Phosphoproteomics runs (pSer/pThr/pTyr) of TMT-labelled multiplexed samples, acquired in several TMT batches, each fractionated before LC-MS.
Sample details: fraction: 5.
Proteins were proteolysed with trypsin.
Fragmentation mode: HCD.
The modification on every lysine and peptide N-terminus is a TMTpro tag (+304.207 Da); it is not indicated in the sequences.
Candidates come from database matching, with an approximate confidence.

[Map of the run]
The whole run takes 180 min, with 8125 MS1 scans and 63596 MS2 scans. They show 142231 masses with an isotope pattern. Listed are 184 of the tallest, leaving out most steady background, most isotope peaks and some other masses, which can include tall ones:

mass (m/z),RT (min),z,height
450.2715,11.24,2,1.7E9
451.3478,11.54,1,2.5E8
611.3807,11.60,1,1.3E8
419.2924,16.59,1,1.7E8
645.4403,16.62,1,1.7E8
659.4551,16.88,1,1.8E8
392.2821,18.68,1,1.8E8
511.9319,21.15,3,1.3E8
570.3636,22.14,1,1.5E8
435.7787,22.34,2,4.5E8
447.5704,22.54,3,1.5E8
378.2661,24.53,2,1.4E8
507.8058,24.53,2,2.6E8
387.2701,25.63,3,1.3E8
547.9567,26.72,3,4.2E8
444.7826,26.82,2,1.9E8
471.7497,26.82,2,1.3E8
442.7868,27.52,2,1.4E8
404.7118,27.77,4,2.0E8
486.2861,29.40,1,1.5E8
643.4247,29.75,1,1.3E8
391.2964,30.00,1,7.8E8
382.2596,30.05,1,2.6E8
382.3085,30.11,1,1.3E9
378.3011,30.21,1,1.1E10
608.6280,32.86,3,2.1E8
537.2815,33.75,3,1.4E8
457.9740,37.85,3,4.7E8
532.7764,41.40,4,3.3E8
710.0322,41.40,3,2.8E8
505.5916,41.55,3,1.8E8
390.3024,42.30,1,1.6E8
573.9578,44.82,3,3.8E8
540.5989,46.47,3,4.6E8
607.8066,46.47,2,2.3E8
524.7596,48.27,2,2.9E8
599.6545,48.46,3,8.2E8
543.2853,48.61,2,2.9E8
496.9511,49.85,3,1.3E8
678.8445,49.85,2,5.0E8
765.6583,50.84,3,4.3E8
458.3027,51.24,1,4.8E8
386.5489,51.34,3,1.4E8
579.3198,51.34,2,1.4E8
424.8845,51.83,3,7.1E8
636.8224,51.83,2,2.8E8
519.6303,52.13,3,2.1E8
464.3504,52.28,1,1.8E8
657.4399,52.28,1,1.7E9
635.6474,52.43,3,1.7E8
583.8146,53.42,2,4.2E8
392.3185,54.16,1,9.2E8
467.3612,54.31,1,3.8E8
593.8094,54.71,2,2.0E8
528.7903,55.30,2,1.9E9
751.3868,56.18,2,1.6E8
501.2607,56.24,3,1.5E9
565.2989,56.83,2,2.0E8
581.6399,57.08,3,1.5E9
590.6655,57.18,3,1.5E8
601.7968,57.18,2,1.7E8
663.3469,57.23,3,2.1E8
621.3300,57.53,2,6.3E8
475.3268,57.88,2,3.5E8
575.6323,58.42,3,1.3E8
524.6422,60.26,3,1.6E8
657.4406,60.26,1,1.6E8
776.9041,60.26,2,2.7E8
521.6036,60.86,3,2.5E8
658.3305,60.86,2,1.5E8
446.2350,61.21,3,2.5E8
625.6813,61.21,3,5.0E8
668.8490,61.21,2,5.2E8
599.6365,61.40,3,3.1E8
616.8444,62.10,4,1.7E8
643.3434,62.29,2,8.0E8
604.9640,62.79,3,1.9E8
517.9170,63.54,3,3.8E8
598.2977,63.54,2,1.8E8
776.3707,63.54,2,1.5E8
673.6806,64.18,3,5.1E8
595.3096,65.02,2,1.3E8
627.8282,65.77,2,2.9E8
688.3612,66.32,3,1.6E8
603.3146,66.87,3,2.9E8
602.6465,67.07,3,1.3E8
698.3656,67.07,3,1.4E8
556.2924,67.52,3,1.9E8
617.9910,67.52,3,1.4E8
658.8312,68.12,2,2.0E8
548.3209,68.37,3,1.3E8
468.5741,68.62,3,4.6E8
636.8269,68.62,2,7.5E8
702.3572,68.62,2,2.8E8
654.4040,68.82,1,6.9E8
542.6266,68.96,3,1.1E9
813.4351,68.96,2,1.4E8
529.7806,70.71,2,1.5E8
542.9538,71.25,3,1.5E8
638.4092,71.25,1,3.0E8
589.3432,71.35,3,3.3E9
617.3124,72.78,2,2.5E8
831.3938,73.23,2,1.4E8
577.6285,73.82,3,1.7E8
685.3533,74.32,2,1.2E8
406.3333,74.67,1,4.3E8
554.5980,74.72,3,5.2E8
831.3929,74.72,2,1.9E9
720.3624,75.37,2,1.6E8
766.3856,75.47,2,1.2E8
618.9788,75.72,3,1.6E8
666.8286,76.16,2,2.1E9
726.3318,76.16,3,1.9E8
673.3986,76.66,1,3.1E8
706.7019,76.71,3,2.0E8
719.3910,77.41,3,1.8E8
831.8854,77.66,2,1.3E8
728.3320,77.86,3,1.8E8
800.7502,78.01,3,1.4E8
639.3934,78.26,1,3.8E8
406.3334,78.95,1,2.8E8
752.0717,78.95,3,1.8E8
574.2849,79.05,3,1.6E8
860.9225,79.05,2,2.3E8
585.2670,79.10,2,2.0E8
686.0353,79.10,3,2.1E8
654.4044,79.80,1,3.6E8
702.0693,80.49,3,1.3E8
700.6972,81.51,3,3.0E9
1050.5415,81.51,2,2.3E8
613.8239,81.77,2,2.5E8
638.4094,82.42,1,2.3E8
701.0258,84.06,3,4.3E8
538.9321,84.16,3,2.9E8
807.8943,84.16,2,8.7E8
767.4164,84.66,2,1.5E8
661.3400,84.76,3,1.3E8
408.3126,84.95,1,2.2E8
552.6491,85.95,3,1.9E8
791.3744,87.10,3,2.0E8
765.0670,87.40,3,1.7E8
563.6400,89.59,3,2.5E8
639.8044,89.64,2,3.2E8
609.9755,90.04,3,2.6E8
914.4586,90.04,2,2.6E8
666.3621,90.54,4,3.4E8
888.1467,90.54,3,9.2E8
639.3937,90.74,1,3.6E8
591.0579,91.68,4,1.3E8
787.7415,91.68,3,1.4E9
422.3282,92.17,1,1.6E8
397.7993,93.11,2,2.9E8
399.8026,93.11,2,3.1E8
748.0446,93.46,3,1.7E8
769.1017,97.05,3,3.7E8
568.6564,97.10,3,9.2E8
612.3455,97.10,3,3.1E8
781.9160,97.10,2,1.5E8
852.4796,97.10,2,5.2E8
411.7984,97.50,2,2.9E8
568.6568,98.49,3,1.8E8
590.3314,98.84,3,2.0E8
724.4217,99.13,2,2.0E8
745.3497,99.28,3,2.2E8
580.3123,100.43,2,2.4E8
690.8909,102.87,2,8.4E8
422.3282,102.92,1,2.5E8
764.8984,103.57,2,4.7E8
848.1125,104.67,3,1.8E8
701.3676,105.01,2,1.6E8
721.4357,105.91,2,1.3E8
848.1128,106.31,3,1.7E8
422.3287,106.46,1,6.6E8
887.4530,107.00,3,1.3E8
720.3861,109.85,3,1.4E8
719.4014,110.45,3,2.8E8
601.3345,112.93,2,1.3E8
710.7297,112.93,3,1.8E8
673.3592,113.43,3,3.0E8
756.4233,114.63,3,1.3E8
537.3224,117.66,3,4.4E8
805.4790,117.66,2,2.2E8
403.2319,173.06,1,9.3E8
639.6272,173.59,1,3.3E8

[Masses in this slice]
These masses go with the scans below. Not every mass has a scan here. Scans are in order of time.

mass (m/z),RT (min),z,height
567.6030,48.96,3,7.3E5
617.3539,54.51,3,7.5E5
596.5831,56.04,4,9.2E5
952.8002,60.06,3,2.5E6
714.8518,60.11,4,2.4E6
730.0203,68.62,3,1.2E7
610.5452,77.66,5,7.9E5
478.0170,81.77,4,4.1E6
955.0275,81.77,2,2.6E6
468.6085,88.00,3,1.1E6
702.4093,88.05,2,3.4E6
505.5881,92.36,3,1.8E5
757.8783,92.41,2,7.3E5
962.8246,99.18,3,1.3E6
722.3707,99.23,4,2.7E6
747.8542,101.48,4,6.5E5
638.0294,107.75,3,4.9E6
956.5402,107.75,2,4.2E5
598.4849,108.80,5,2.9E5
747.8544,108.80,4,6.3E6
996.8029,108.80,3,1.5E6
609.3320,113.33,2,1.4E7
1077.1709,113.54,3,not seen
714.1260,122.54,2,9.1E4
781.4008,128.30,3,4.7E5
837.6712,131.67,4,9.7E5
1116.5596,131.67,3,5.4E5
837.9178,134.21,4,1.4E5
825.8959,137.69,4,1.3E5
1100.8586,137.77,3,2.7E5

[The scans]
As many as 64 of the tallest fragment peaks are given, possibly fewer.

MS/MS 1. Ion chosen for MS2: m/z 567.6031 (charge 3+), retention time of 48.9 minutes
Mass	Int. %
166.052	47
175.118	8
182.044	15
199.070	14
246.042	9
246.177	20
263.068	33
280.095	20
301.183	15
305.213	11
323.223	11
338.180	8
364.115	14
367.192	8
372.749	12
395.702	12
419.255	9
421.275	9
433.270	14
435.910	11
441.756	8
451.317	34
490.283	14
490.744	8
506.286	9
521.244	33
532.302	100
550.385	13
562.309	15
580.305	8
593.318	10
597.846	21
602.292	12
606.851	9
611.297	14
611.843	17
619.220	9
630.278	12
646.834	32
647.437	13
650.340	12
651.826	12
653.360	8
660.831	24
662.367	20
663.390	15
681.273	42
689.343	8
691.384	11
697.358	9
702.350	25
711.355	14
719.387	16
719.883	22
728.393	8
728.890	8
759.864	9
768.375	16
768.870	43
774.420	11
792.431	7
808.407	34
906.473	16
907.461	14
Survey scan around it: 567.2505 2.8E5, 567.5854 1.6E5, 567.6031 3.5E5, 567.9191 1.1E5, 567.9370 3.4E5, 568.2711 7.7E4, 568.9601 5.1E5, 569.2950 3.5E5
Call: SGT[Phospho]PPRPGSVTNM[Oxidation] (70%) or S[Phospho]GTPPRPGSVTNM[Oxidation] (30%)
Too few site-determining ions to place the modification firmly.
Peak identities (best match): 166.05 (y1), 280.10 (y2), 630.28 (b3), 490.74 (b6 2+), 611.30 (b9 2+), 660.83 (b10 2+), 711.36 (b11 2+), 768.38 (b12 2+), 263.07 (y2-NH3), 364.12 (y3-NH3), 532.30 (b3-H3PO4), 441.76 (b6-H3PO4 2+), 490.28 (b7-H3PO4 2+), 562.31 (b9-H3PO4 2+), 611.84 (b10-H3PO4 2+), 651.83 (b10-H2O 2+), 662.37 (b11-H3PO4 2+), 702.35 (b11-H2O 2+), 719.39 (b12-H3PO4 2+), 759.86 (b12-NH3 2+), 421.28 (a2), 305.21 (cleaved tag), 719.88 (b12-H3PO4 2+ M+1)

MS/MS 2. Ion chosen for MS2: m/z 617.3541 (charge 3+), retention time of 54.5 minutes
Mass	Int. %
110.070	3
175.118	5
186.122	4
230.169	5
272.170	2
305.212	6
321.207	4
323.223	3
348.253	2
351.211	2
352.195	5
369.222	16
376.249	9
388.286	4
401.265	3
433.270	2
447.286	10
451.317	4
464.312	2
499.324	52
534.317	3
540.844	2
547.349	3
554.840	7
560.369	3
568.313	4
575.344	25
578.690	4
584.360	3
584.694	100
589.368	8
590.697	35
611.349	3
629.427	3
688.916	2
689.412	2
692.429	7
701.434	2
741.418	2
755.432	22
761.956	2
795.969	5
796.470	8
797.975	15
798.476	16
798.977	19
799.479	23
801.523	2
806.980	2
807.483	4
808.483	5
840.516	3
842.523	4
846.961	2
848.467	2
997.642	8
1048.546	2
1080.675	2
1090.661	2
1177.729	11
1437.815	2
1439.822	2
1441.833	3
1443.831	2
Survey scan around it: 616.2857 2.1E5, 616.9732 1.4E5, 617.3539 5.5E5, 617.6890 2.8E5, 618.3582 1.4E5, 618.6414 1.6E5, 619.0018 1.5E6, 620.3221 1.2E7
Call: AAQPT[Phospho]PVKPPR (99%)
Peak identities: 175.12 (y1), 272.17 (y2), 369.22 (y3), 801.52 (y4), 401.27 (y4 2+), 997.64 (y6), 499.32 (y6 2+), 376.25 (b1), 447.29 (b2), 575.34 (b3), 741.42 (b8 2+), 351.21 (y3-H2O), 352.20 (y3-NH3), 1080.68 (y7-H3PO4), 540.84 (y7-H3PO4 2+), 1177.73 (y8-H3PO4), 589.37 (y8-H3PO4 2+), 688.92 (y10-H3PO4 2+), 755.43 (b5-H3PO4), 692.43 (b8-H3PO4 2+), 348.25 (a1), 547.35 (a3), 584.69 (precursor-H3PO4 3+), 611.35 (precursor-H2O 3+), 629.43 (int PVK), 305.21 (cleaved tag), 689.41 (y10-H3PO4 2+ M+1)

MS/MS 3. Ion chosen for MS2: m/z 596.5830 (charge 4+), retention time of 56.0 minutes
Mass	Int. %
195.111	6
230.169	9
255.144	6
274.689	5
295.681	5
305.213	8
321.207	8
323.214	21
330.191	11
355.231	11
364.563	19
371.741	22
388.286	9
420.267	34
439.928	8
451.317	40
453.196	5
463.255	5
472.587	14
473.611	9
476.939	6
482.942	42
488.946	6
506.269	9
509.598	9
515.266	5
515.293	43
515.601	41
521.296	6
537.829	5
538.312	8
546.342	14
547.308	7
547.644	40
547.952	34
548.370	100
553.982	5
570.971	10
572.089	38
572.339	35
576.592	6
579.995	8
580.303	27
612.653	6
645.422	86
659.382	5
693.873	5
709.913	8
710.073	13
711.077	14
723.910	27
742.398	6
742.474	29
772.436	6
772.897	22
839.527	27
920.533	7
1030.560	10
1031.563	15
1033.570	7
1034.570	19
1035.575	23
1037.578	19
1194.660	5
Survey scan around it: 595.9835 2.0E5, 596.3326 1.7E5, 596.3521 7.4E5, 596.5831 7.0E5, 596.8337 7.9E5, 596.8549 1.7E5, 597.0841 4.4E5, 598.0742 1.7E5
Call: RES[Phospho]KPEEPPPPK (95%)
Peak identities: 451.32 (y1), 548.37 (y2), 274.69 (y2 2+), 645.42 (y3), 323.21 (y3 2+), 742.47 (y4), 371.74 (y4 2+), 839.53 (y5), 420.27 (y5 2+), 1194.66 (y8), 295.68 (b2 2+), 472.59 (b6 3+), 772.90 (b7 2+), 515.60 (b7 3+), 547.95 (b8 3+), 580.30 (b9 3+), 612.65 (b10 3+), 572.34 (b2-H2O), 659.38 (b3-H3PO4), 330.19 (b3-H3PO4 2+), 546.34 (b4-H3PO4 2+), 723.91 (b7-H3PO4 2+), 772.44 (b8-H3PO4 2+), 572.09 (precursor-H3PO4 4+), 195.11 (int PP), 453.20 (int PEEP), 305.21 (cleaved tag)

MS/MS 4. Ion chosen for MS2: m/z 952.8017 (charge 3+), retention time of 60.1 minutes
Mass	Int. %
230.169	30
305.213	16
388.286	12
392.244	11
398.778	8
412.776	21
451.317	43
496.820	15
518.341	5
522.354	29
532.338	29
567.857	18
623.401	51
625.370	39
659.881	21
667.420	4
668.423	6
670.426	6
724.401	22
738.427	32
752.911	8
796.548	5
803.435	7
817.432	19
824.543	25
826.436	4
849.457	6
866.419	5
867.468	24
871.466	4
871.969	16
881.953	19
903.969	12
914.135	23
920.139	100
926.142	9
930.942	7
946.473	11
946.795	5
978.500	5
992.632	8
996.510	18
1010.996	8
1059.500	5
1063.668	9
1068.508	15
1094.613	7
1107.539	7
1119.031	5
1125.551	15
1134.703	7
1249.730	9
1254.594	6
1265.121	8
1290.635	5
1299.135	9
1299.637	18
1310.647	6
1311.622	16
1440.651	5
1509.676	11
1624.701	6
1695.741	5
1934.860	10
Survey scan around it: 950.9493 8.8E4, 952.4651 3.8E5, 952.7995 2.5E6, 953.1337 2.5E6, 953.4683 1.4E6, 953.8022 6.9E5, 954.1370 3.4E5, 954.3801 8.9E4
Call: SKPAAADS[Phospho]EGEEEEDTAK (99%)
Peak identities: 451.32 (y1), 522.35 (y2), 623.40 (y3), 738.43 (y4), 867.47 (y5), 996.51 (y6), 1125.55 (y7), 1254.59 (y8), 1311.62 (y9), 1440.65 (y10), 392.24 (b1), 824.54 (b2), 412.78 (b2 2+), 992.63 (b4), 496.82 (b4 2+), 1063.67 (b5), 532.34 (b5 2+), 1134.70 (b6), 567.86 (b6 2+), 1249.73 (b7), 625.37 (b7 2+), 866.42 (b11 2+), 930.94 (b12 2+), 849.46 (y5-H2O), 978.50 (y6-H2O), 1107.54 (y7-H2O), 1509.68 (y11-H3PO4), 1624.70 (y12-H3PO4), 1695.74 (y13-H3PO4), 1934.86 (y16-H3PO4), 659.88 (b8-H3PO4 2+), 724.40 (b9-H3PO4 2+), 752.91 (b10-H3PO4 2+), 817.43 (b11-H3PO4 2+), 881.95 (b12-H3PO4 2+), 946.47 (b13-H3PO4 2+), 1011.00 (b14-H3PO4 2+), 1068.51 (b15-H3PO4 2+), 1119.03 (b16-H3PO4 2+), 796.55 (a2), 920.14 (precursor-H3PO4 3+), 946.80 (precursor-H2O 3+), 305.21 (cleaved tag)

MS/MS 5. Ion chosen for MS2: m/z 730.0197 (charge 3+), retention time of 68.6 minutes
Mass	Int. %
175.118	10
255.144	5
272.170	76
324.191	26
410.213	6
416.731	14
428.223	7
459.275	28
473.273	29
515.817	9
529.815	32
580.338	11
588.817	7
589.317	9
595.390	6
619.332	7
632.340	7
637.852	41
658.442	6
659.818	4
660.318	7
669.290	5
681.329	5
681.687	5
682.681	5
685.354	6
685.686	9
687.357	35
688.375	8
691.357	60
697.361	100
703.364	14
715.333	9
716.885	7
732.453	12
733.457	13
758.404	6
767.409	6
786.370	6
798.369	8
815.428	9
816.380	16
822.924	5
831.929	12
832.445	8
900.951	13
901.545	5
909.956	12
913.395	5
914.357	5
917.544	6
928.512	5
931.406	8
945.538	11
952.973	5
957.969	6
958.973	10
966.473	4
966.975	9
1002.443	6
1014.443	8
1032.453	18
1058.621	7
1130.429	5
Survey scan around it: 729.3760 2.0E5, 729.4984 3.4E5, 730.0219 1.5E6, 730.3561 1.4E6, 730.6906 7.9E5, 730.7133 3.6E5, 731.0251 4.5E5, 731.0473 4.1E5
Call: RADANLLTDTGTESS[Phospho]PR (95%)
Peak identities: 175.12 (y1), 272.17 (y2), 914.36 (y8), 1130.43 (y10), 324.19 (b3 2+), 416.73 (b5 2+), 945.54 (b6), 473.27 (b6 2+), 1058.62 (b7), 529.82 (b7 2+), 580.34 (b8 2+), 637.85 (b9 2+), 688.38 (b10 2+), 716.89 (b11 2+), 767.41 (b12 2+), 831.93 (b13 2+), 255.14 (y2-NH3), 428.22 (y4-H3PO4), 715.33 (y7-H3PO4), 816.38 (y8-H3PO4), 931.41 (y9-H3PO4), 1032.45 (y10-H3PO4), 815.43 (b5-NH3), 928.51 (b6-NH3), 758.40 (b12-H2O 2+), 822.92 (b13-H2O 2+), 909.96 (b15-H3PO4 2+), 917.54 (a6), 697.36 (precursor-H3PO4 3+)

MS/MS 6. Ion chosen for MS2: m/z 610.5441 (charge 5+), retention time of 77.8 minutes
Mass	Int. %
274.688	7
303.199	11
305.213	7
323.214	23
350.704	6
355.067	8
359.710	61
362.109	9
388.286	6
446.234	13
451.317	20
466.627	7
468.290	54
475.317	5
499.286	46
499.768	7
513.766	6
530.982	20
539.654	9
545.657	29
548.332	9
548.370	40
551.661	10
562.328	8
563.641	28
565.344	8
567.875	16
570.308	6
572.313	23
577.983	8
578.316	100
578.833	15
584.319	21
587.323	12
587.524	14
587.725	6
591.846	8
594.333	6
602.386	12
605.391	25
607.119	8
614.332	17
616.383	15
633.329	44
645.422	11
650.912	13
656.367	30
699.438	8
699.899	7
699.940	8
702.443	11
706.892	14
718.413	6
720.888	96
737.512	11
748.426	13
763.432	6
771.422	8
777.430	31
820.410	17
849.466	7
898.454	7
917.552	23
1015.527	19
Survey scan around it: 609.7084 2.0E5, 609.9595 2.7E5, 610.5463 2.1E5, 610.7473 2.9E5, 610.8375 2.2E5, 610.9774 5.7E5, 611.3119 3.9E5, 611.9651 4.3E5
Call: ARPAQAPVSEELPPS[Phospho]PKPGK (98%)
Peak identities: 451.32 (y1), 605.39 (y3), 303.20 (y3 2+), 567.88 (y5 2+), 699.90 (y7 2+), 748.43 (y8 2+), 499.29 (y8 3+), 548.33 (b8 2+), 591.85 (b9 2+), 656.37 (b10 2+), 720.89 (b11 2+), 777.43 (b12 2+), 602.39 (y6-H3PO4 2+), 650.91 (y7-H3PO4 2+), 699.44 (y8-H3PO4 2+), 362.11 (int PPS[Phospho]), 305.21 (cleaved tag), 699.94 (y8-H3PO4 2+ M+1)

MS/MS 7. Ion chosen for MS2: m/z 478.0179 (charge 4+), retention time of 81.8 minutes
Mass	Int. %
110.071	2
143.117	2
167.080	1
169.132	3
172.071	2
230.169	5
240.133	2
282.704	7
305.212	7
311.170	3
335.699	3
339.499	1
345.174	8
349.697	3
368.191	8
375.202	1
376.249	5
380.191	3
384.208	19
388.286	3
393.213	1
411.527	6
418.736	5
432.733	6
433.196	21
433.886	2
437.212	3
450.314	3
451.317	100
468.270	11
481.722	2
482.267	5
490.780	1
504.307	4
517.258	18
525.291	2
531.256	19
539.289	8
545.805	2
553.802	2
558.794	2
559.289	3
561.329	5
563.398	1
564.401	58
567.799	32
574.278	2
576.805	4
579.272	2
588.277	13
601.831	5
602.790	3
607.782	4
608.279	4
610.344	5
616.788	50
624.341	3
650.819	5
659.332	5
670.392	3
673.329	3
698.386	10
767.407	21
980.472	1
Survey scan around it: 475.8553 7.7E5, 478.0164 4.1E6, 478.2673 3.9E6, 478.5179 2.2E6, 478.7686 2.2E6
Call: AQGHS[Phospho]PVNGLLK (99%)
Peak identities: 451.32 (y1), 564.40 (y2), 282.70 (y2 2+), 767.41 (y11 2+), 376.25 (b1), 504.31 (b2), 561.33 (b3), 698.39 (b4), 349.70 (b4 2+), 433.20 (b5 2+), 481.72 (b6 2+), 531.26 (b7 2+), 588.28 (b8 2+), 616.79 (b9 2+), 673.33 (b10 2+), 384.21 (b5-H3PO4 2+), 432.73 (b6-H3PO4 2+), 482.27 (b7-H3PO4 2+), 539.29 (b8-H3PO4 2+), 579.27 (b8-H2O 2+), 567.80 (b9-H3PO4 2+), 607.78 (b9-H2O 2+), 608.28 (b9-NH3 2+), 624.34 (b10-H3PO4 2+), 670.39 (a4), 172.07 (int NG), 311.17 (int PVN), 368.19 (int PVNG), 110.07 (immonium H), 305.21 (cleaved tag)

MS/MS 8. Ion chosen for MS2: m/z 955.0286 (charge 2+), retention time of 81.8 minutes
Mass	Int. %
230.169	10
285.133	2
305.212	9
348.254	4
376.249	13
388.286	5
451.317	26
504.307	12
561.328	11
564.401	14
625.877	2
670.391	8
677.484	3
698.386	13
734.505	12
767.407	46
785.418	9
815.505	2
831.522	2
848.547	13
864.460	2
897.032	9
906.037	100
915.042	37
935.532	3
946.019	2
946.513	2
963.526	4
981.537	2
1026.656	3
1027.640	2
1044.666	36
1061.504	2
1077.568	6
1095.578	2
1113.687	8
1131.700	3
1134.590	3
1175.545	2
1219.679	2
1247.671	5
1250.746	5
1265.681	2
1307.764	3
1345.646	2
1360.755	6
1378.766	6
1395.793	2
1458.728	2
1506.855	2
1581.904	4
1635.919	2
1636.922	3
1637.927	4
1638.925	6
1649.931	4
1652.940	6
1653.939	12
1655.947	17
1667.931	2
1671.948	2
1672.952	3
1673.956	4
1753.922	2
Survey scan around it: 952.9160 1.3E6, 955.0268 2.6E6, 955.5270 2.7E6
Same neutral mass as scan 7, at another charge and at about the same time. Recurring here: that scan's b1, b2, b3, b4, y1, y2 and y11 2+.
Call: AQGHS[Phospho]PVNGLLK (98%)
Peak identities: 451.32 (y1), 564.40 (y2), 677.48 (y3), 734.51 (y4), 848.55 (y5), 1044.67 (y7), 767.41 (y11 2+), 376.25 (b1), 504.31 (b2), 561.33 (b3), 698.39 (b4), 1061.50 (b7), 1175.55 (b8), 1345.65 (b10), 1458.73 (b11), 831.52 (y5-NH3), 1027.64 (y7-NH3), 1113.69 (y8-H3PO4), 1250.75 (y9-H3PO4), 625.88 (y9-H3PO4 2+), 1307.76 (y10-H3PO4), 864.46 (b6-H3PO4), 963.53 (b7-H3PO4), 1077.57 (b8-H3PO4), 1134.59 (b9-H3PO4), 1247.67 (b10-H3PO4), 1360.76 (b11-H3PO4), 348.25 (a1), 670.39 (a4), 906.04 (precursor-H3PO4 2+), 946.02 (precursor-H2O 2+), 946.51 (precursor-NH3 2+), 305.21 (cleaved tag)

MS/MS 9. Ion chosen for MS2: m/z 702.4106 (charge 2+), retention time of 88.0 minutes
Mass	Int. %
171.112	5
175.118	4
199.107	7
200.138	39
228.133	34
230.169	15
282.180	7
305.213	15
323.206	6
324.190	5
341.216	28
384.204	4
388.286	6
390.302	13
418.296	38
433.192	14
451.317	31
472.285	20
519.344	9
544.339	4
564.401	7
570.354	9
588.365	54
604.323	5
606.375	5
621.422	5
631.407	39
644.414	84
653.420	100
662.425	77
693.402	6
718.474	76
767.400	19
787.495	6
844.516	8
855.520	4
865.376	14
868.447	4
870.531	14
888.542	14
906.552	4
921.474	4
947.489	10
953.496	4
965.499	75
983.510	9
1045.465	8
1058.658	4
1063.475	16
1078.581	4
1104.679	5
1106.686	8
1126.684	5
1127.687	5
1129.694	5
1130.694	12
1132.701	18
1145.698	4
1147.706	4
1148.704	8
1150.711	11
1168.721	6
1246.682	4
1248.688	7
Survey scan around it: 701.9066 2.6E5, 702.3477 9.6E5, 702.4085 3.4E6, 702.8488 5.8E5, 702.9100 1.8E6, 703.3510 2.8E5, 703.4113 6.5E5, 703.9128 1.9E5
Call: ITS[Phospho]PGLK (99%)
Peak identities: 451.32 (y1), 564.40 (y2), 621.42 (y3), 718.47 (y4), 418.30 (b1), 519.34 (b2), 953.50 (b6), 787.50 (y5-H3PO4), 868.45 (y5-NH3), 888.54 (y6-H3PO4), 588.37 (b3-H3PO4), 855.52 (b6-H3PO4), 390.30 (a1), 653.42 (precursor-H3PO4 2+), 693.40 (precursor-H2O 2+), 305.21 (cleaved tag)

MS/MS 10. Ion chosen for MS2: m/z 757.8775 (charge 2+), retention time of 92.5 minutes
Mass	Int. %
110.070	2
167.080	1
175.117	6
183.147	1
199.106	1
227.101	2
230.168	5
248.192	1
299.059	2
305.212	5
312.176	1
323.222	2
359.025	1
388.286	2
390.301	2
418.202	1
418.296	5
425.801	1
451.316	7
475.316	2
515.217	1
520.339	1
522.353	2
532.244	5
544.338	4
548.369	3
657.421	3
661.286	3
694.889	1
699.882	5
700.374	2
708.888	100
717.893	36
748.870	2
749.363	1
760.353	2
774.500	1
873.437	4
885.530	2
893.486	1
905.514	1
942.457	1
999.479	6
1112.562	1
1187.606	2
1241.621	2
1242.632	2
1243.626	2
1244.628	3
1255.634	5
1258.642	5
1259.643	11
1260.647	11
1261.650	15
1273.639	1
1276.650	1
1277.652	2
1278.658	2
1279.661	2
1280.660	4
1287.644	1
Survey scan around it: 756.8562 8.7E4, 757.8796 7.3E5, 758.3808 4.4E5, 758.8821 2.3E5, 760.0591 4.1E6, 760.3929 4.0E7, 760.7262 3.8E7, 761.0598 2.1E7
Call: LGS[Phospho]LVENNER (99%)
Peak identities: 175.12 (y1), 418.20 (y3), 532.24 (y4), 661.29 (y5), 760.35 (y6), 873.44 (y7), 418.30 (b1), 475.32 (b2), 515.22 (y4-NH3), 942.46 (y8-H3PO4), 999.48 (y9-H3PO4), 544.34 (b3-H3PO4), 657.42 (b4-H3PO4), 885.53 (b6-H3PO4), 390.30 (a1), 708.89 (precursor-H3PO4 2+), 748.87 (precursor-H2O 2+), 749.36 (precursor-NH3 2+), 305.21 (cleaved tag)

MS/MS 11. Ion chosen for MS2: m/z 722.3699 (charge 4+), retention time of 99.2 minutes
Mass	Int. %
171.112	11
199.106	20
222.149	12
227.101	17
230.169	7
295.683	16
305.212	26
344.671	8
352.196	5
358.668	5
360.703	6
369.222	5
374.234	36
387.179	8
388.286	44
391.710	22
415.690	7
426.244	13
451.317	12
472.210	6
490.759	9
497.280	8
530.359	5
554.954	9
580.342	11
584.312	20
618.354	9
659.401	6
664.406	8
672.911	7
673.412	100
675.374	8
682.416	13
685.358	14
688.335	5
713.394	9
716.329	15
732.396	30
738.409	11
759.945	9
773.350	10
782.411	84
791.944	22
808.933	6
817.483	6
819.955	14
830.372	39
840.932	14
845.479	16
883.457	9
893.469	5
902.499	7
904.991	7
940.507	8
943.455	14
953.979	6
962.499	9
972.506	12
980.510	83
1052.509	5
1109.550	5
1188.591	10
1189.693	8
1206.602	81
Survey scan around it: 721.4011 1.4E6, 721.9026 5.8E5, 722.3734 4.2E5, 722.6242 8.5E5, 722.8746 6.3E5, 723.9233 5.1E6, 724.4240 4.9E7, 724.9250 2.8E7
Call: S[Phospho]PFGGLGTM[Oxidation]KPEPTPTSAGPPR (99%)
Peak identities: 369.22 (y3), 426.24 (y4), 497.28 (y5), 584.31 (y6), 685.36 (y7), 782.41 (y8), 391.71 (y8 2+), 883.46 (y9), 980.51 (y10), 490.76 (y10 2+), 1109.55 (y11), 1206.60 (y12), 819.96 (y13 2+), 893.47 (y14 2+), 972.51 (y16 2+), 472.21 (b1), 716.33 (b3), 773.35 (b4), 830.37 (b5), 943.46 (b6), 840.93 (b10 2+), 953.98 (b12 2+), 352.20 (y3-NH3), 962.50 (y10-H2O), 1188.59 (y12-H2O), 940.51 (y16-CH4SO 2+), 618.35 (b3-H3PO4), 675.37 (b4-H3PO4), 732.40 (b5-H3PO4), 845.48 (b6-H3PO4), 902.50 (b7-H3PO4), 791.94 (b10-H3PO4 2+), 904.99 (b12-H3PO4 2+), 688.34 (a3), 171.11 (int GL), 199.11 (int PT), 227.10 (int PE), 530.36 (int KP), 580.34 (int M[Oxidation]K), 659.40 (int KPE), 738.41 (int GTM[Oxidation]K), 305.21 (cleaved tag)

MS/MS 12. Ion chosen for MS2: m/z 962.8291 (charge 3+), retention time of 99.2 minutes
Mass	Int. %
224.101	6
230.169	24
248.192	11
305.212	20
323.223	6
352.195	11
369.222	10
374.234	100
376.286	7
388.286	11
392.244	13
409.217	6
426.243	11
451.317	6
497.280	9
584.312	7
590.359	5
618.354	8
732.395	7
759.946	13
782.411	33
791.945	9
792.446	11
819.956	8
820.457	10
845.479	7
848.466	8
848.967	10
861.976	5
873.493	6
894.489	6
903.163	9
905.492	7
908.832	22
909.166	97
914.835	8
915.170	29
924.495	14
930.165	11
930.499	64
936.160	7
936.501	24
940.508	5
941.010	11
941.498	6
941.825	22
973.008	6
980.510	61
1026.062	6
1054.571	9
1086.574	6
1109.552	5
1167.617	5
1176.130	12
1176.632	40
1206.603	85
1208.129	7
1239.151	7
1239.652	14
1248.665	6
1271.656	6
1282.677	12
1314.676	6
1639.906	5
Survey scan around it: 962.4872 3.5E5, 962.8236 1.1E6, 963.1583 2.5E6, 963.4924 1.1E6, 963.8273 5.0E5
Same neutral mass as scan 11, in a different charge state and at about the same time. Shared peaks include that scan's y4, y5, y6, y8, y10, y11, y12 and y13 2+.
Call: S[Phospho]PFGGLGTM[Oxidation]KPEPTPTSAGPPR (85%)
Peak identities: 369.22 (y3), 426.24 (y4), 497.28 (y5), 584.31 (y6), 782.41 (y8), 980.51 (y10), 1109.55 (y11), 1206.60 (y12), 819.96 (y13 2+), 1208.13 (y21 2+), 352.20 (y3-NH3), 409.22 (y4-NH3), 1176.13 (y21-CH4SO 2+), 618.35 (b3-H3PO4), 732.40 (b5-H3PO4), 845.48 (b6-H3PO4), 791.95 (b10-H3PO4 2+), 930.17 (precursor-H3PO4 3+), 305.21 (cleaved tag), 792.45 (b10-H3PO4 2+ M+1), 820.46 (y13 2+ M+1)

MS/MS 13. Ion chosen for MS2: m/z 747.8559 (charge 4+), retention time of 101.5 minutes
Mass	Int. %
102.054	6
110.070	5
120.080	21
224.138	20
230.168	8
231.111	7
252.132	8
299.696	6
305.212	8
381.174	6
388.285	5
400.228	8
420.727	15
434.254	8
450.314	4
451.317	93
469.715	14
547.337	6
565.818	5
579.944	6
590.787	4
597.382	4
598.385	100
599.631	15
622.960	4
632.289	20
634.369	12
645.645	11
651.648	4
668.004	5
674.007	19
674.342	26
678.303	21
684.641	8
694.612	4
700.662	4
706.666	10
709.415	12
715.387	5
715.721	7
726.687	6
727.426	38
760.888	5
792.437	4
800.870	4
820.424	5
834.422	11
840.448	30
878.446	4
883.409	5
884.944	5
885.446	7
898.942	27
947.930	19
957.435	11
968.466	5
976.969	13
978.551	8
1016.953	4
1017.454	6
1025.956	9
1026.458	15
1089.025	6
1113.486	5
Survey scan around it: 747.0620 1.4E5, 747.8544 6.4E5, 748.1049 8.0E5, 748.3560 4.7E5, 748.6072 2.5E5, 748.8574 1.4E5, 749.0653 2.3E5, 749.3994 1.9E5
Call: ELSHS[Phospho]PPRENSFESS[Phospho]LEFK (50%) or ELSHS[Phospho]PPRENSFES[Phospho]SLEFK (45%)
Too few site-determining ions to place the modification firmly.
Peak identities (best match): 451.32 (y1), 598.39 (y2), 299.70 (y2 2+), 727.43 (y3), 434.25 (b1), 547.34 (b2), 634.37 (b3), 469.72 (b5 2+), 883.41 (b12 2+), 947.93 (b13 2+), 632.29 (b13 3+), 709.42 (y3-H2O), 840.45 (b5-H3PO4), 420.73 (b5-H3PO4 2+), 760.89 (b11-H3PO4 2+), 800.87 (b11-H2O 2+), 834.42 (b12-H3PO4 2+), 898.94 (b13-H3PO4 2+), 1025.96 (b15-H3PO4 2+), 102.05 (immonium E), 110.07 (immonium H), 120.08 (immonium F), 305.21 (cleaved tag), 1026.46 (b15-H3PO4 2+ M+1)

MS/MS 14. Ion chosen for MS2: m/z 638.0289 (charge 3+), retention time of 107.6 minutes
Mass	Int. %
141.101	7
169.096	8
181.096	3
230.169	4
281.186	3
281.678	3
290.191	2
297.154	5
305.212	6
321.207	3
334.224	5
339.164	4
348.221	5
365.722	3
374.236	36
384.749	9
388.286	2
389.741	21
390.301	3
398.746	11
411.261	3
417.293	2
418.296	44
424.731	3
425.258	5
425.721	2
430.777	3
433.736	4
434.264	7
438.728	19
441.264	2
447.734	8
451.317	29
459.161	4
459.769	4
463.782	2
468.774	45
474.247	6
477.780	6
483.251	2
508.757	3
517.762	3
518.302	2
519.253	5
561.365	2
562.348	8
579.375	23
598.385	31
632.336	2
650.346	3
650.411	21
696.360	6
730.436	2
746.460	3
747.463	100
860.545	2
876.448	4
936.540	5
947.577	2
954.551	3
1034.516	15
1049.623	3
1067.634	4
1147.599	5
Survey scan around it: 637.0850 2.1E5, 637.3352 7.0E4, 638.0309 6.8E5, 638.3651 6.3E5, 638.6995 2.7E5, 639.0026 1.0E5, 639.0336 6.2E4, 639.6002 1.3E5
Call: LPT[Phospho]PTASLPAQK (99%)
Peak identities: 451.32 (y1), 579.38 (y2), 290.19 (y2 2+), 650.41 (y3), 747.46 (y4), 374.24 (y4 2+), 860.55 (y5), 430.78 (y5 2+), 947.58 (y6), 418.30 (b1), 696.36 (b3), 561.37 (y2-H2O), 562.35 (y2-NH3), 281.68 (y2-NH3 2+), 730.44 (y4-NH3), 365.72 (y4-NH3 2+), 598.39 (b3-H3PO4), 876.45 (b5-H2O), 954.55 (b7-H3PO4), 1034.52 (b7-H2O), 1067.63 (b8-H3PO4), 1147.60 (b8-H2O), 390.30 (a1), 141.10 (int PA-CO), 169.10 (int PA), 297.15 (int PAQ), 305.21 (cleaved tag)

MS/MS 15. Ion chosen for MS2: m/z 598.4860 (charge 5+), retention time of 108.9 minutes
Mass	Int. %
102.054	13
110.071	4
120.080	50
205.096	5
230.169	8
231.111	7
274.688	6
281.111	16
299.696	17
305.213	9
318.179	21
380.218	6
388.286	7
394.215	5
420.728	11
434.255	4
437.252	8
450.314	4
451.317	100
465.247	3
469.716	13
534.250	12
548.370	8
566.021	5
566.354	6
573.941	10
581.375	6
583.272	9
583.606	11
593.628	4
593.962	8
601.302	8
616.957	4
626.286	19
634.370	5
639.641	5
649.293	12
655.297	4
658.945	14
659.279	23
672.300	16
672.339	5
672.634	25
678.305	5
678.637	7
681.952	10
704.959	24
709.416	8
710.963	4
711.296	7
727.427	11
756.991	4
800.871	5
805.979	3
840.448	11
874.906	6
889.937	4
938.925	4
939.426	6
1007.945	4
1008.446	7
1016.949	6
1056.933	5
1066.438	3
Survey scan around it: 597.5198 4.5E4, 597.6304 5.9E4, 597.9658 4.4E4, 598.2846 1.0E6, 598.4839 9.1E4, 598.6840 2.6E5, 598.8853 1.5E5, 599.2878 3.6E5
Call: ELSHS[Phospho]PPRENS[Phospho]FESSLEFK (85%)
Peak identities: 451.32 (y1), 299.70 (y2 2+), 727.43 (y3), 434.26 (b1), 634.37 (b3), 469.72 (b5 2+), 658.95 (b13 3+), 709.42 (y3-H2O), 840.45 (b5-H3PO4), 420.73 (b5-H3PO4 2+), 800.87 (b11-H3PO4 2+), 938.93 (b13-H3PO4 2+), 1066.44 (b15-NH3 2+), 102.05 (immonium E), 110.07 (immonium H), 120.08 (immonium F), 305.21 (cleaved tag), 659.28 (b13 3+ M+1), 939.43 (b13-H3PO4 2+ M+1)

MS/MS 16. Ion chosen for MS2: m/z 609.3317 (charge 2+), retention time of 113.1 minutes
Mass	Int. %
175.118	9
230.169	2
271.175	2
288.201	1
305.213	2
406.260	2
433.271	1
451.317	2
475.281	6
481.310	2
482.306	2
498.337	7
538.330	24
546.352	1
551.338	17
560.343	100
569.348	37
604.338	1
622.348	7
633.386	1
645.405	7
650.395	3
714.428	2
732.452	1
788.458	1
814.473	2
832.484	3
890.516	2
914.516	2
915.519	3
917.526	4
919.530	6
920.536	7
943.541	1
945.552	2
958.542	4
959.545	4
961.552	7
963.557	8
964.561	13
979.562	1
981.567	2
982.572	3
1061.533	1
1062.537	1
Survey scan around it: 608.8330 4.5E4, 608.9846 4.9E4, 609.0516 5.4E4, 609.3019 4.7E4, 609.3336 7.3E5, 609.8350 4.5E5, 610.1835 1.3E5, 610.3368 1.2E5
Call: TS[Phospho]FPLIR (98%)
Peak identities: 175.12 (y1), 288.20 (y2), 498.34 (y4), 645.41 (y5), 406.26 (b1), 271.18 (y2-NH3), 481.31 (y4-NH3), 714.43 (y6-H3PO4), 475.28 (b2-H3PO4), 622.35 (b3-H3PO4), 832.48 (b5-H3PO4), 560.34 (precursor-H3PO4 2+), 305.21 (cleaved tag)

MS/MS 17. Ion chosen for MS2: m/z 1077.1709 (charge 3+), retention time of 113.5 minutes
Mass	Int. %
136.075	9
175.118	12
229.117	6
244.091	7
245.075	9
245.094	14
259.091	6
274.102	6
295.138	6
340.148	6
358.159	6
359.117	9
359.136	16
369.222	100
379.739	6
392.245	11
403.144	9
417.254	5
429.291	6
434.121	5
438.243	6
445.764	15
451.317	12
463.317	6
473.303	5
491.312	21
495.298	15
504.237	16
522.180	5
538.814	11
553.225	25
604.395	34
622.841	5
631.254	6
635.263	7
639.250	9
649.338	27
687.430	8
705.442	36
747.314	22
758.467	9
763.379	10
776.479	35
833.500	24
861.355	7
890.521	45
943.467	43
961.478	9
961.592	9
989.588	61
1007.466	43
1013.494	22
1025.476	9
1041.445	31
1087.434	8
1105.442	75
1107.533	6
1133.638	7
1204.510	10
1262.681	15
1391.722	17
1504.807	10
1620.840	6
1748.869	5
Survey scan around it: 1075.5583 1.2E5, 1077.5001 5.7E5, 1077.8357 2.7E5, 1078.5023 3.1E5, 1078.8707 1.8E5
Call: SVLTAGGVSGEELDENYVPM[Oxidation]NPNS[Phospho]PPR (99%)
Peak identities: 175.12 (y1), 369.22 (y3), 747.31 (y6), 861.36 (y7), 1105.44 (y9), 553.23 (y9 2+), 1204.51 (y10), 392.25 (b1), 491.31 (b2), 604.40 (b3), 705.44 (b4), 776.48 (b5), 833.50 (b6), 890.52 (b7), 989.59 (b8), 1133.64 (b10), 1262.68 (b11), 1391.72 (b12), 1504.81 (b13), 1748.87 (b15), 438.24 (y4-H3PO4), 649.34 (y6-H3PO4), 763.38 (y7-H3PO4), 1007.47 (y9-H3PO4), 1041.45 (y9-CH4SO), 1087.43 (y9-H2O), 504.24 (y9-H3PO4 2+), 473.30 (b2-H2O), 687.43 (b4-H2O), 758.47 (b5-H2O), 463.32 (a2), 961.59 (a8), 229.12 (int LD), 244.09 (int EN), 245.08 (int DE), 245.09 (int PM[Oxidation]), 259.09 (int EE), 274.10 (int SGE), 340.15 (int ELD-H2O), 358.16 (int ELD), 359.12 (int DEN), 359.14 (int PM[Oxidation]N), 403.14 (int SGEE), 522.18 (int DENY), 136.08 (immonium Y)

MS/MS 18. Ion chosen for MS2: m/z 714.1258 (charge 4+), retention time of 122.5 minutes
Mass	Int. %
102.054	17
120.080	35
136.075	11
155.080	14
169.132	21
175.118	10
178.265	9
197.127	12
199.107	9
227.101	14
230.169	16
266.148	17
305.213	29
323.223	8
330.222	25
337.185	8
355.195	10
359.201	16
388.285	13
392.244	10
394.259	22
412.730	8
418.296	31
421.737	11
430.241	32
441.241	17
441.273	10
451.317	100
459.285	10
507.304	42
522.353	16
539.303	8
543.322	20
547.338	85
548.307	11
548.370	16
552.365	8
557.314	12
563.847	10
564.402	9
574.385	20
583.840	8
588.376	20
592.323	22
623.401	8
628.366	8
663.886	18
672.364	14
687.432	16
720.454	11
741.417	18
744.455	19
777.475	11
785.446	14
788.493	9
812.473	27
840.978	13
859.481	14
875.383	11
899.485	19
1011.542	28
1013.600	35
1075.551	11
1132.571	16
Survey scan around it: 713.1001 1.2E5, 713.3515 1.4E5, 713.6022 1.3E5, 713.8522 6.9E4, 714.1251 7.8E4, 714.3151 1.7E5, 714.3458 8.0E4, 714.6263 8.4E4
Call: SIS[Phospho]LGDSEGPVTAELPQSLHK (90%)
Peak identities: 451.32 (y1), 588.38 (y2), 788.49 (y4), 1013.60 (y6), 507.30 (y6 2+), 563.85 (y7 2+), 628.37 (y8 2+), 663.89 (y9 2+), 812.47 (y12 2+), 840.98 (y13 2+), 392.24 (b1), 687.43 (b4-H3PO4), 744.46 (b5-H3PO4), 859.48 (b6-H3PO4), 1075.55 (b8-H3PO4), 1132.57 (b9-H3PO4), 355.20 (int GPVT), 102.05 (immonium E), 305.21 (cleaved tag)

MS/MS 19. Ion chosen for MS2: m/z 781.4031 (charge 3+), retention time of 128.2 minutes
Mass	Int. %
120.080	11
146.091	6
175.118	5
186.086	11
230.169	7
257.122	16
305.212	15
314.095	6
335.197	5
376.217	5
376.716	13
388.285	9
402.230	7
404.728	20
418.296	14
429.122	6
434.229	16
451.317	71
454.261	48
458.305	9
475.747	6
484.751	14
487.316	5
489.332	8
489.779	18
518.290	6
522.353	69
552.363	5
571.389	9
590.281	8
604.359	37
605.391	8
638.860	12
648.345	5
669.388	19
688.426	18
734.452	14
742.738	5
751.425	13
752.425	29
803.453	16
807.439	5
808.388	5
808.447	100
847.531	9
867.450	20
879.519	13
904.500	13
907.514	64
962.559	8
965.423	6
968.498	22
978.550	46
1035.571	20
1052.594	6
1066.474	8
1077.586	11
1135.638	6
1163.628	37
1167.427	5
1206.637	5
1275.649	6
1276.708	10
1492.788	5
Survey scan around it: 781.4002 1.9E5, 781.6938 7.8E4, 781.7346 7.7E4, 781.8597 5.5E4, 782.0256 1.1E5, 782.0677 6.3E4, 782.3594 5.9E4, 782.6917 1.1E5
Call: LADFGVAGQLTDT[Phospho]M[Oxidation]AK (99%)
Peak identities: 451.32 (y1), 522.35 (y2), 669.39 (y3), 335.20 (y3 2+), 965.42 (y5), 1066.47 (y6), 590.28 (y7 2+), 418.30 (b1), 489.33 (b2), 604.36 (b3), 751.43 (b4), 808.45 (b5), 907.51 (b6), 978.55 (b7), 1035.57 (b8), 1163.63 (b9), 1276.71 (b10), 1492.79 (b12), 605.39 (y3-CH4SO), 752.43 (y4-H3PO4), 376.72 (y4-H3PO4 2+), 867.45 (y5-H3PO4), 434.23 (y5-H3PO4 2+), 968.50 (y6-H3PO4), 484.75 (y6-H3PO4 2+), 879.52 (a6), 1135.64 (a9), 186.09 (int GQ), 257.12 (int AGQ), 120.08 (immonium F), 305.21 (cleaved tag)

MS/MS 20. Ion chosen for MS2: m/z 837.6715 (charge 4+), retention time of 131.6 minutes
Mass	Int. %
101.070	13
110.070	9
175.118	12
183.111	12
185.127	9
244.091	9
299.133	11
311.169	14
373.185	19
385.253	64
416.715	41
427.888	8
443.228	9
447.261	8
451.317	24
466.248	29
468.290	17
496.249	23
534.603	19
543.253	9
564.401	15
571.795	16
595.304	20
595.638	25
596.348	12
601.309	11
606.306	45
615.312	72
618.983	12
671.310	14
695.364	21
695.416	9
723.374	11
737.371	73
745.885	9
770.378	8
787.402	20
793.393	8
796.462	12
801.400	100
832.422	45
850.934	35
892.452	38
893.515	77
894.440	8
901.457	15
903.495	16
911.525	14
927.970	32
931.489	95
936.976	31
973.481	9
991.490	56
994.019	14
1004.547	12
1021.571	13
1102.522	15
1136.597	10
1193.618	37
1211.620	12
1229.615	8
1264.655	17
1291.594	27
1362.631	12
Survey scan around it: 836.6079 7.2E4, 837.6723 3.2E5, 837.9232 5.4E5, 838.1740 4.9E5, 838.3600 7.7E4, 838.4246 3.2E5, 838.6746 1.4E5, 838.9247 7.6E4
Call: FGGEHVPNSPFQVTALAGDQPTVQT[Phospho]PLR (99%)
Peak identities: 175.12 (y1), 385.25 (y3), 793.39 (y6), 894.44 (y7), 991.49 (y8), 496.25 (y8 2+), 1291.59 (y11), 1362.63 (y12), 695.36 (b4), 832.42 (b5), 416.72 (b5 2+), 931.49 (b6), 466.25 (b6 2+), 571.80 (b8 2+), 1229.62 (b9), 615.31 (b9 2+), 737.37 (b11 2+), 801.40 (b12 2+), 850.93 (b13 2+), 901.46 (b14 2+), 936.98 (b15 2+), 468.29 (y4-H3PO4), 596.35 (y5-H3PO4), 695.42 (y6-H3PO4), 796.46 (y7-H3PO4), 893.52 (y8-H3PO4), 973.48 (y8-H2O), 447.26 (y8-H3PO4 2+), 1021.57 (y9-H3PO4), 1102.52 (y9-NH3), 1136.60 (y10-H3PO4), 1193.62 (y11-H3PO4), 1264.66 (y12-H3PO4), 606.31 (b9-H2O 2+), 892.45 (b14-H2O 2+), 927.97 (b15-H2O 2+), 903.50 (a6), 185.13 (int AL), 244.09 (int DQ), 299.13 (int PNS), 311.17 (int VPN), 373.19 (int PFQ), 543.25 (int PNSPF), 671.31 (int PNSPFQ), 101.07 (immonium Q), 110.07 (immonium H)

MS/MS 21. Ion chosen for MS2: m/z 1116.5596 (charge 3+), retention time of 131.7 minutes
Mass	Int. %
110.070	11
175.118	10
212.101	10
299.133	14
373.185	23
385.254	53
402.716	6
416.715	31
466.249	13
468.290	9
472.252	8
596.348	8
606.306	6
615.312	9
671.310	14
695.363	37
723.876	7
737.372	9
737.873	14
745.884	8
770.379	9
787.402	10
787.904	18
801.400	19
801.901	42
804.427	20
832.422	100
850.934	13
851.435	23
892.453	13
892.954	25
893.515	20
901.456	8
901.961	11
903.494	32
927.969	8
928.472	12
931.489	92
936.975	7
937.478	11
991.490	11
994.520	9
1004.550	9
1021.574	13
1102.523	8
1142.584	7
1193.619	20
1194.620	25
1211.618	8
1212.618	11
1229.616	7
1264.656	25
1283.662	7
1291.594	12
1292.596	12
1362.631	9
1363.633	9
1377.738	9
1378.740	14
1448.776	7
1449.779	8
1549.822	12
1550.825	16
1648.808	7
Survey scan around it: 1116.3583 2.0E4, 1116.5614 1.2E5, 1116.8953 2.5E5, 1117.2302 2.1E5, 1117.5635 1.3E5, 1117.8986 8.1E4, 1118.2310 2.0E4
Same neutral mass as scan 20, in a different charge state and at about the same time. Shared peaks include scan 20's b13 2+, b14 2+, b15 2+, y1, y3, y8, y11 and y12.
Call: FGGEHVPNSPFQVTALAGDQPTVQT[Phospho]PLR (98%)
Peak identities: 175.12 (y1), 385.25 (y3), 991.49 (y8), 1291.59 (y11), 1362.63 (y12), 695.36 (b4), 832.42 (b5), 416.72 (b5 2+), 931.49 (b6), 466.25 (b6 2+), 1142.58 (b8), 1229.62 (b9), 615.31 (b9 2+), 737.37 (b11 2+), 801.40 (b12 2+), 850.93 (b13 2+), 901.46 (b14 2+), 936.98 (b15 2+), 468.29 (y4-H3PO4), 596.35 (y5-H3PO4), 893.52 (y8-H3PO4), 1021.57 (y9-H3PO4), 1102.52 (y9-NH3), 1193.62 (y11-H3PO4), 1264.66 (y12-H3PO4), 1377.74 (y13-H3PO4), 1448.78 (y14-H3PO4), 1549.82 (y15-H3PO4), 606.31 (b9-H2O 2+), 892.45 (b14-H2O 2+), 927.97 (b15-H2O 2+), 804.43 (a5), 903.49 (a6), 212.10 (int PN), 299.13 (int PNS), 373.19 (int PFQ), 472.25 (int PFQV), 671.31 (int PNSPFQ), 110.07 (immonium H), 737.87 (b11 2+ M+1), 851.44 (b13 2+ M+1), 892.95 (b14-H2O 2+ M+1), 901.96 (b14 2+ M+1), 928.47 (b15-H2O 2+ M+1), 937.48 (b15 2+ M+1), 1194.62 (y11-H3PO4 M+1), 1292.60 (y11 M+1), 1363.63 (y12 M+1), 1378.74 (y13-H3PO4 M+1), 1449.78 (y14-H3PO4 M+1), 1550.83 (y15-H3PO4 M+1)

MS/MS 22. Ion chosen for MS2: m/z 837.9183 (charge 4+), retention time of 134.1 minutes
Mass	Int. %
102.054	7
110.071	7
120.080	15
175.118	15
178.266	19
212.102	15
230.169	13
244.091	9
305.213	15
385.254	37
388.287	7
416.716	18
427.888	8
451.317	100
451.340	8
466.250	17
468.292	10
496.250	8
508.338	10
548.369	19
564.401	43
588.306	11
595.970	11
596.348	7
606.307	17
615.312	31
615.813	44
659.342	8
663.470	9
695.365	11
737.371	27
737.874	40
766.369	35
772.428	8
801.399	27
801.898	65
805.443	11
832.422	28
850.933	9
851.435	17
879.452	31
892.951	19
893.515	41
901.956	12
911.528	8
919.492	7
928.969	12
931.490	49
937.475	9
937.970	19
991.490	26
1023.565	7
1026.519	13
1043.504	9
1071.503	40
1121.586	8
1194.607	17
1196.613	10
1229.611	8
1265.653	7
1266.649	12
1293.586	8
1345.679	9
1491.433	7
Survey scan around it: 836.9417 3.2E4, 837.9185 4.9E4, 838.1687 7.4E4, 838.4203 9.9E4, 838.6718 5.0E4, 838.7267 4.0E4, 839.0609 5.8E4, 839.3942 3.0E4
Call: FGGEHVPNSPFQVTALAGDQPTVQT[Phospho]PLR as its M+1 isotope (55%) or FGGEHVPNSPFQVTALAGDQ[Deamidated]PT[Phospho]VQTPLR (35%)
Peak identities (best match): 175.12 (y1), 385.25 (y3), 991.49 (y8), 496.25 (y8 2+), 937.97 (y17 2+), 695.37 (b4), 832.42 (b5), 416.72 (b5 2+), 931.49 (b6), 466.25 (b6 2+), 1229.61 (b9), 615.31 (b9 2+), 737.37 (b11 2+), 801.40 (b12 2+), 850.93 (b13 2+), 468.29 (y4-H3PO4), 596.35 (y5-H3PO4), 893.52 (y8-H3PO4), 928.97 (y17-H2O 2+), 606.31 (b9-H2O 2+), 892.95 (b14-NH3 2+), 244.09 (int GGE), 102.05 (immonium E), 110.07 (immonium H), 120.08 (immonium F), 305.21 (cleaved tag), 615.81 (b9 2+ M+1), 737.87 (b11 2+ M+1), 801.90 (b12 2+ M+1), 851.44 (b13 2+ M+1)

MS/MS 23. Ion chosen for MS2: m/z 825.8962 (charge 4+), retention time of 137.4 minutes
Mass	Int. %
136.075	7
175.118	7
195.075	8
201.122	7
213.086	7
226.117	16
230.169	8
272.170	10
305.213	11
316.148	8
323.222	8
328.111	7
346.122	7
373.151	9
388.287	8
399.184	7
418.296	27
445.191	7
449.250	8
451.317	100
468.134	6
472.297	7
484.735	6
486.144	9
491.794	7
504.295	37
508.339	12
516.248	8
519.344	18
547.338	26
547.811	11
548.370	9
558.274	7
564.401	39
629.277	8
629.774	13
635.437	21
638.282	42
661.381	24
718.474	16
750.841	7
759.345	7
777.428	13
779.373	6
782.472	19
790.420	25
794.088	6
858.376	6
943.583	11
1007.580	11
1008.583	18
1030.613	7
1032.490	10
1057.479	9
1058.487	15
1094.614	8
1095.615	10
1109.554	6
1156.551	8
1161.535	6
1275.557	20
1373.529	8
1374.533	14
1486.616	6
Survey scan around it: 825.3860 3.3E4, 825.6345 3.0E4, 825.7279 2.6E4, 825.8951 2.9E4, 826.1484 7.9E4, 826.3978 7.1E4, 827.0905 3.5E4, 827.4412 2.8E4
Call: LENEGS[Phospho]DEDIETDVLYSPQM[Oxidation]ALK (95%)
Peak identities: 451.32 (y1), 564.40 (y2), 635.44 (y3), 782.47 (y4), 1007.58 (y6), 504.30 (y6 2+), 1094.61 (y7), 547.81 (y7 2+), 418.30 (b1), 547.34 (b2), 661.38 (b3), 790.42 (b4), 1373.53 (b9), 1486.62 (b10), 718.47 (y4-CH4SO), 943.58 (y6-CH4SO), 472.30 (y6-CH4SO 2+), 1030.61 (y7-CH4SO), 1275.56 (b9-H3PO4), 519.34 (a2), 226.12 (int PQ), 316.15 (int TDV), 328.11 (int ETD-H2O), 346.12 (int ETD), 373.15 (int PQM[Oxidation]), 445.19 (int ETDV), 136.08 (immonium Y), 305.21 (cleaved tag), 1095.62 (y7 M+1)

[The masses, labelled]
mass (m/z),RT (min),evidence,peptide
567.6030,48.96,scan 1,SGT[Phospho]PPRPGSVTNM[Oxidation] (site uncertain)
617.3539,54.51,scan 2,AAQPT[Phospho]PVKPPR
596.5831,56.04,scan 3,RES[Phospho]KPEEPPPPK
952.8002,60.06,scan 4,SKPAAADS[Phospho]EGEEEEDTAK
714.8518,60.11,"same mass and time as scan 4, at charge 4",SKPAAADS[Phospho]EGEEEEDTAK
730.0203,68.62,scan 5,RADANLLTDTGTESS[Phospho]PR
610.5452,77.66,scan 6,ARPAQAPVSEELPPS[Phospho]PKPGK
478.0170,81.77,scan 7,AQGHS[Phospho]PVNGLLK
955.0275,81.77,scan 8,AQGHS[Phospho]PVNGLLK
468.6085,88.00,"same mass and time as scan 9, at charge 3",ITS[Phospho]PGLK
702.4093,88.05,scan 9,ITS[Phospho]PGLK
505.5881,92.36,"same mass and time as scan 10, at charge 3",LGS[Phospho]LVENNER
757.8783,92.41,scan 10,LGS[Phospho]LVENNER
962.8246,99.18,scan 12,S[Phospho]PFGGLGTM[Oxidation]KPEPTPTSAGPPR
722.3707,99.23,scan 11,S[Phospho]PFGGLGTM[Oxidation]KPEPTPTSAGPPR
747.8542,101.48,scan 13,ELSHS[Phospho]PPRENSFESS[Phospho]LEFK (site uncertain)
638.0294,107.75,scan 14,LPT[Phospho]PTASLPAQK
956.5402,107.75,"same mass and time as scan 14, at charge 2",LPT[Phospho]PTASLPAQK
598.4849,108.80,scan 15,ELSHS[Phospho]PPRENS[Phospho]FESSLEFK
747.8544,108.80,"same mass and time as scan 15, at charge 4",ELSHS[Phospho]PPRENS[Phospho]FESSLEFK
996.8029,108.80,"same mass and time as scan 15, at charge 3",ELSHS[Phospho]PPRENS[Phospho]FESSLEFK
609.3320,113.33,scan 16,TS[Phospho]FPLIR
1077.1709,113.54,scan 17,SVLTAGGVSGEELDENYVPM[Oxidation]NPNS[Phospho]PPR
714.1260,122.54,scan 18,SIS[Phospho]LGDSEGPVTAELPQSLHK
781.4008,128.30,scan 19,LADFGVAGQLTDT[Phospho]M[Oxidation]AK
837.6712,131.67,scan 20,FGGEHVPNSPFQVTALAGDQPTVQT[Phospho]PLR
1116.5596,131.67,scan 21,FGGEHVPNSPFQVTALAGDQPTVQT[Phospho]PLR
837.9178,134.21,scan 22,FGGEHVPNSPFQVTALAGDQPTVQT[Phospho]PLR as its M+1 isotope (modification uncertain)
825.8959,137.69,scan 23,LENEGS[Phospho]DEDIETDVLYSPQM[Oxidation]ALK
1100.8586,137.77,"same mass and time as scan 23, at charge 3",LENEGS[Phospho]DEDIETDVLYSPQM[Oxidation]ALK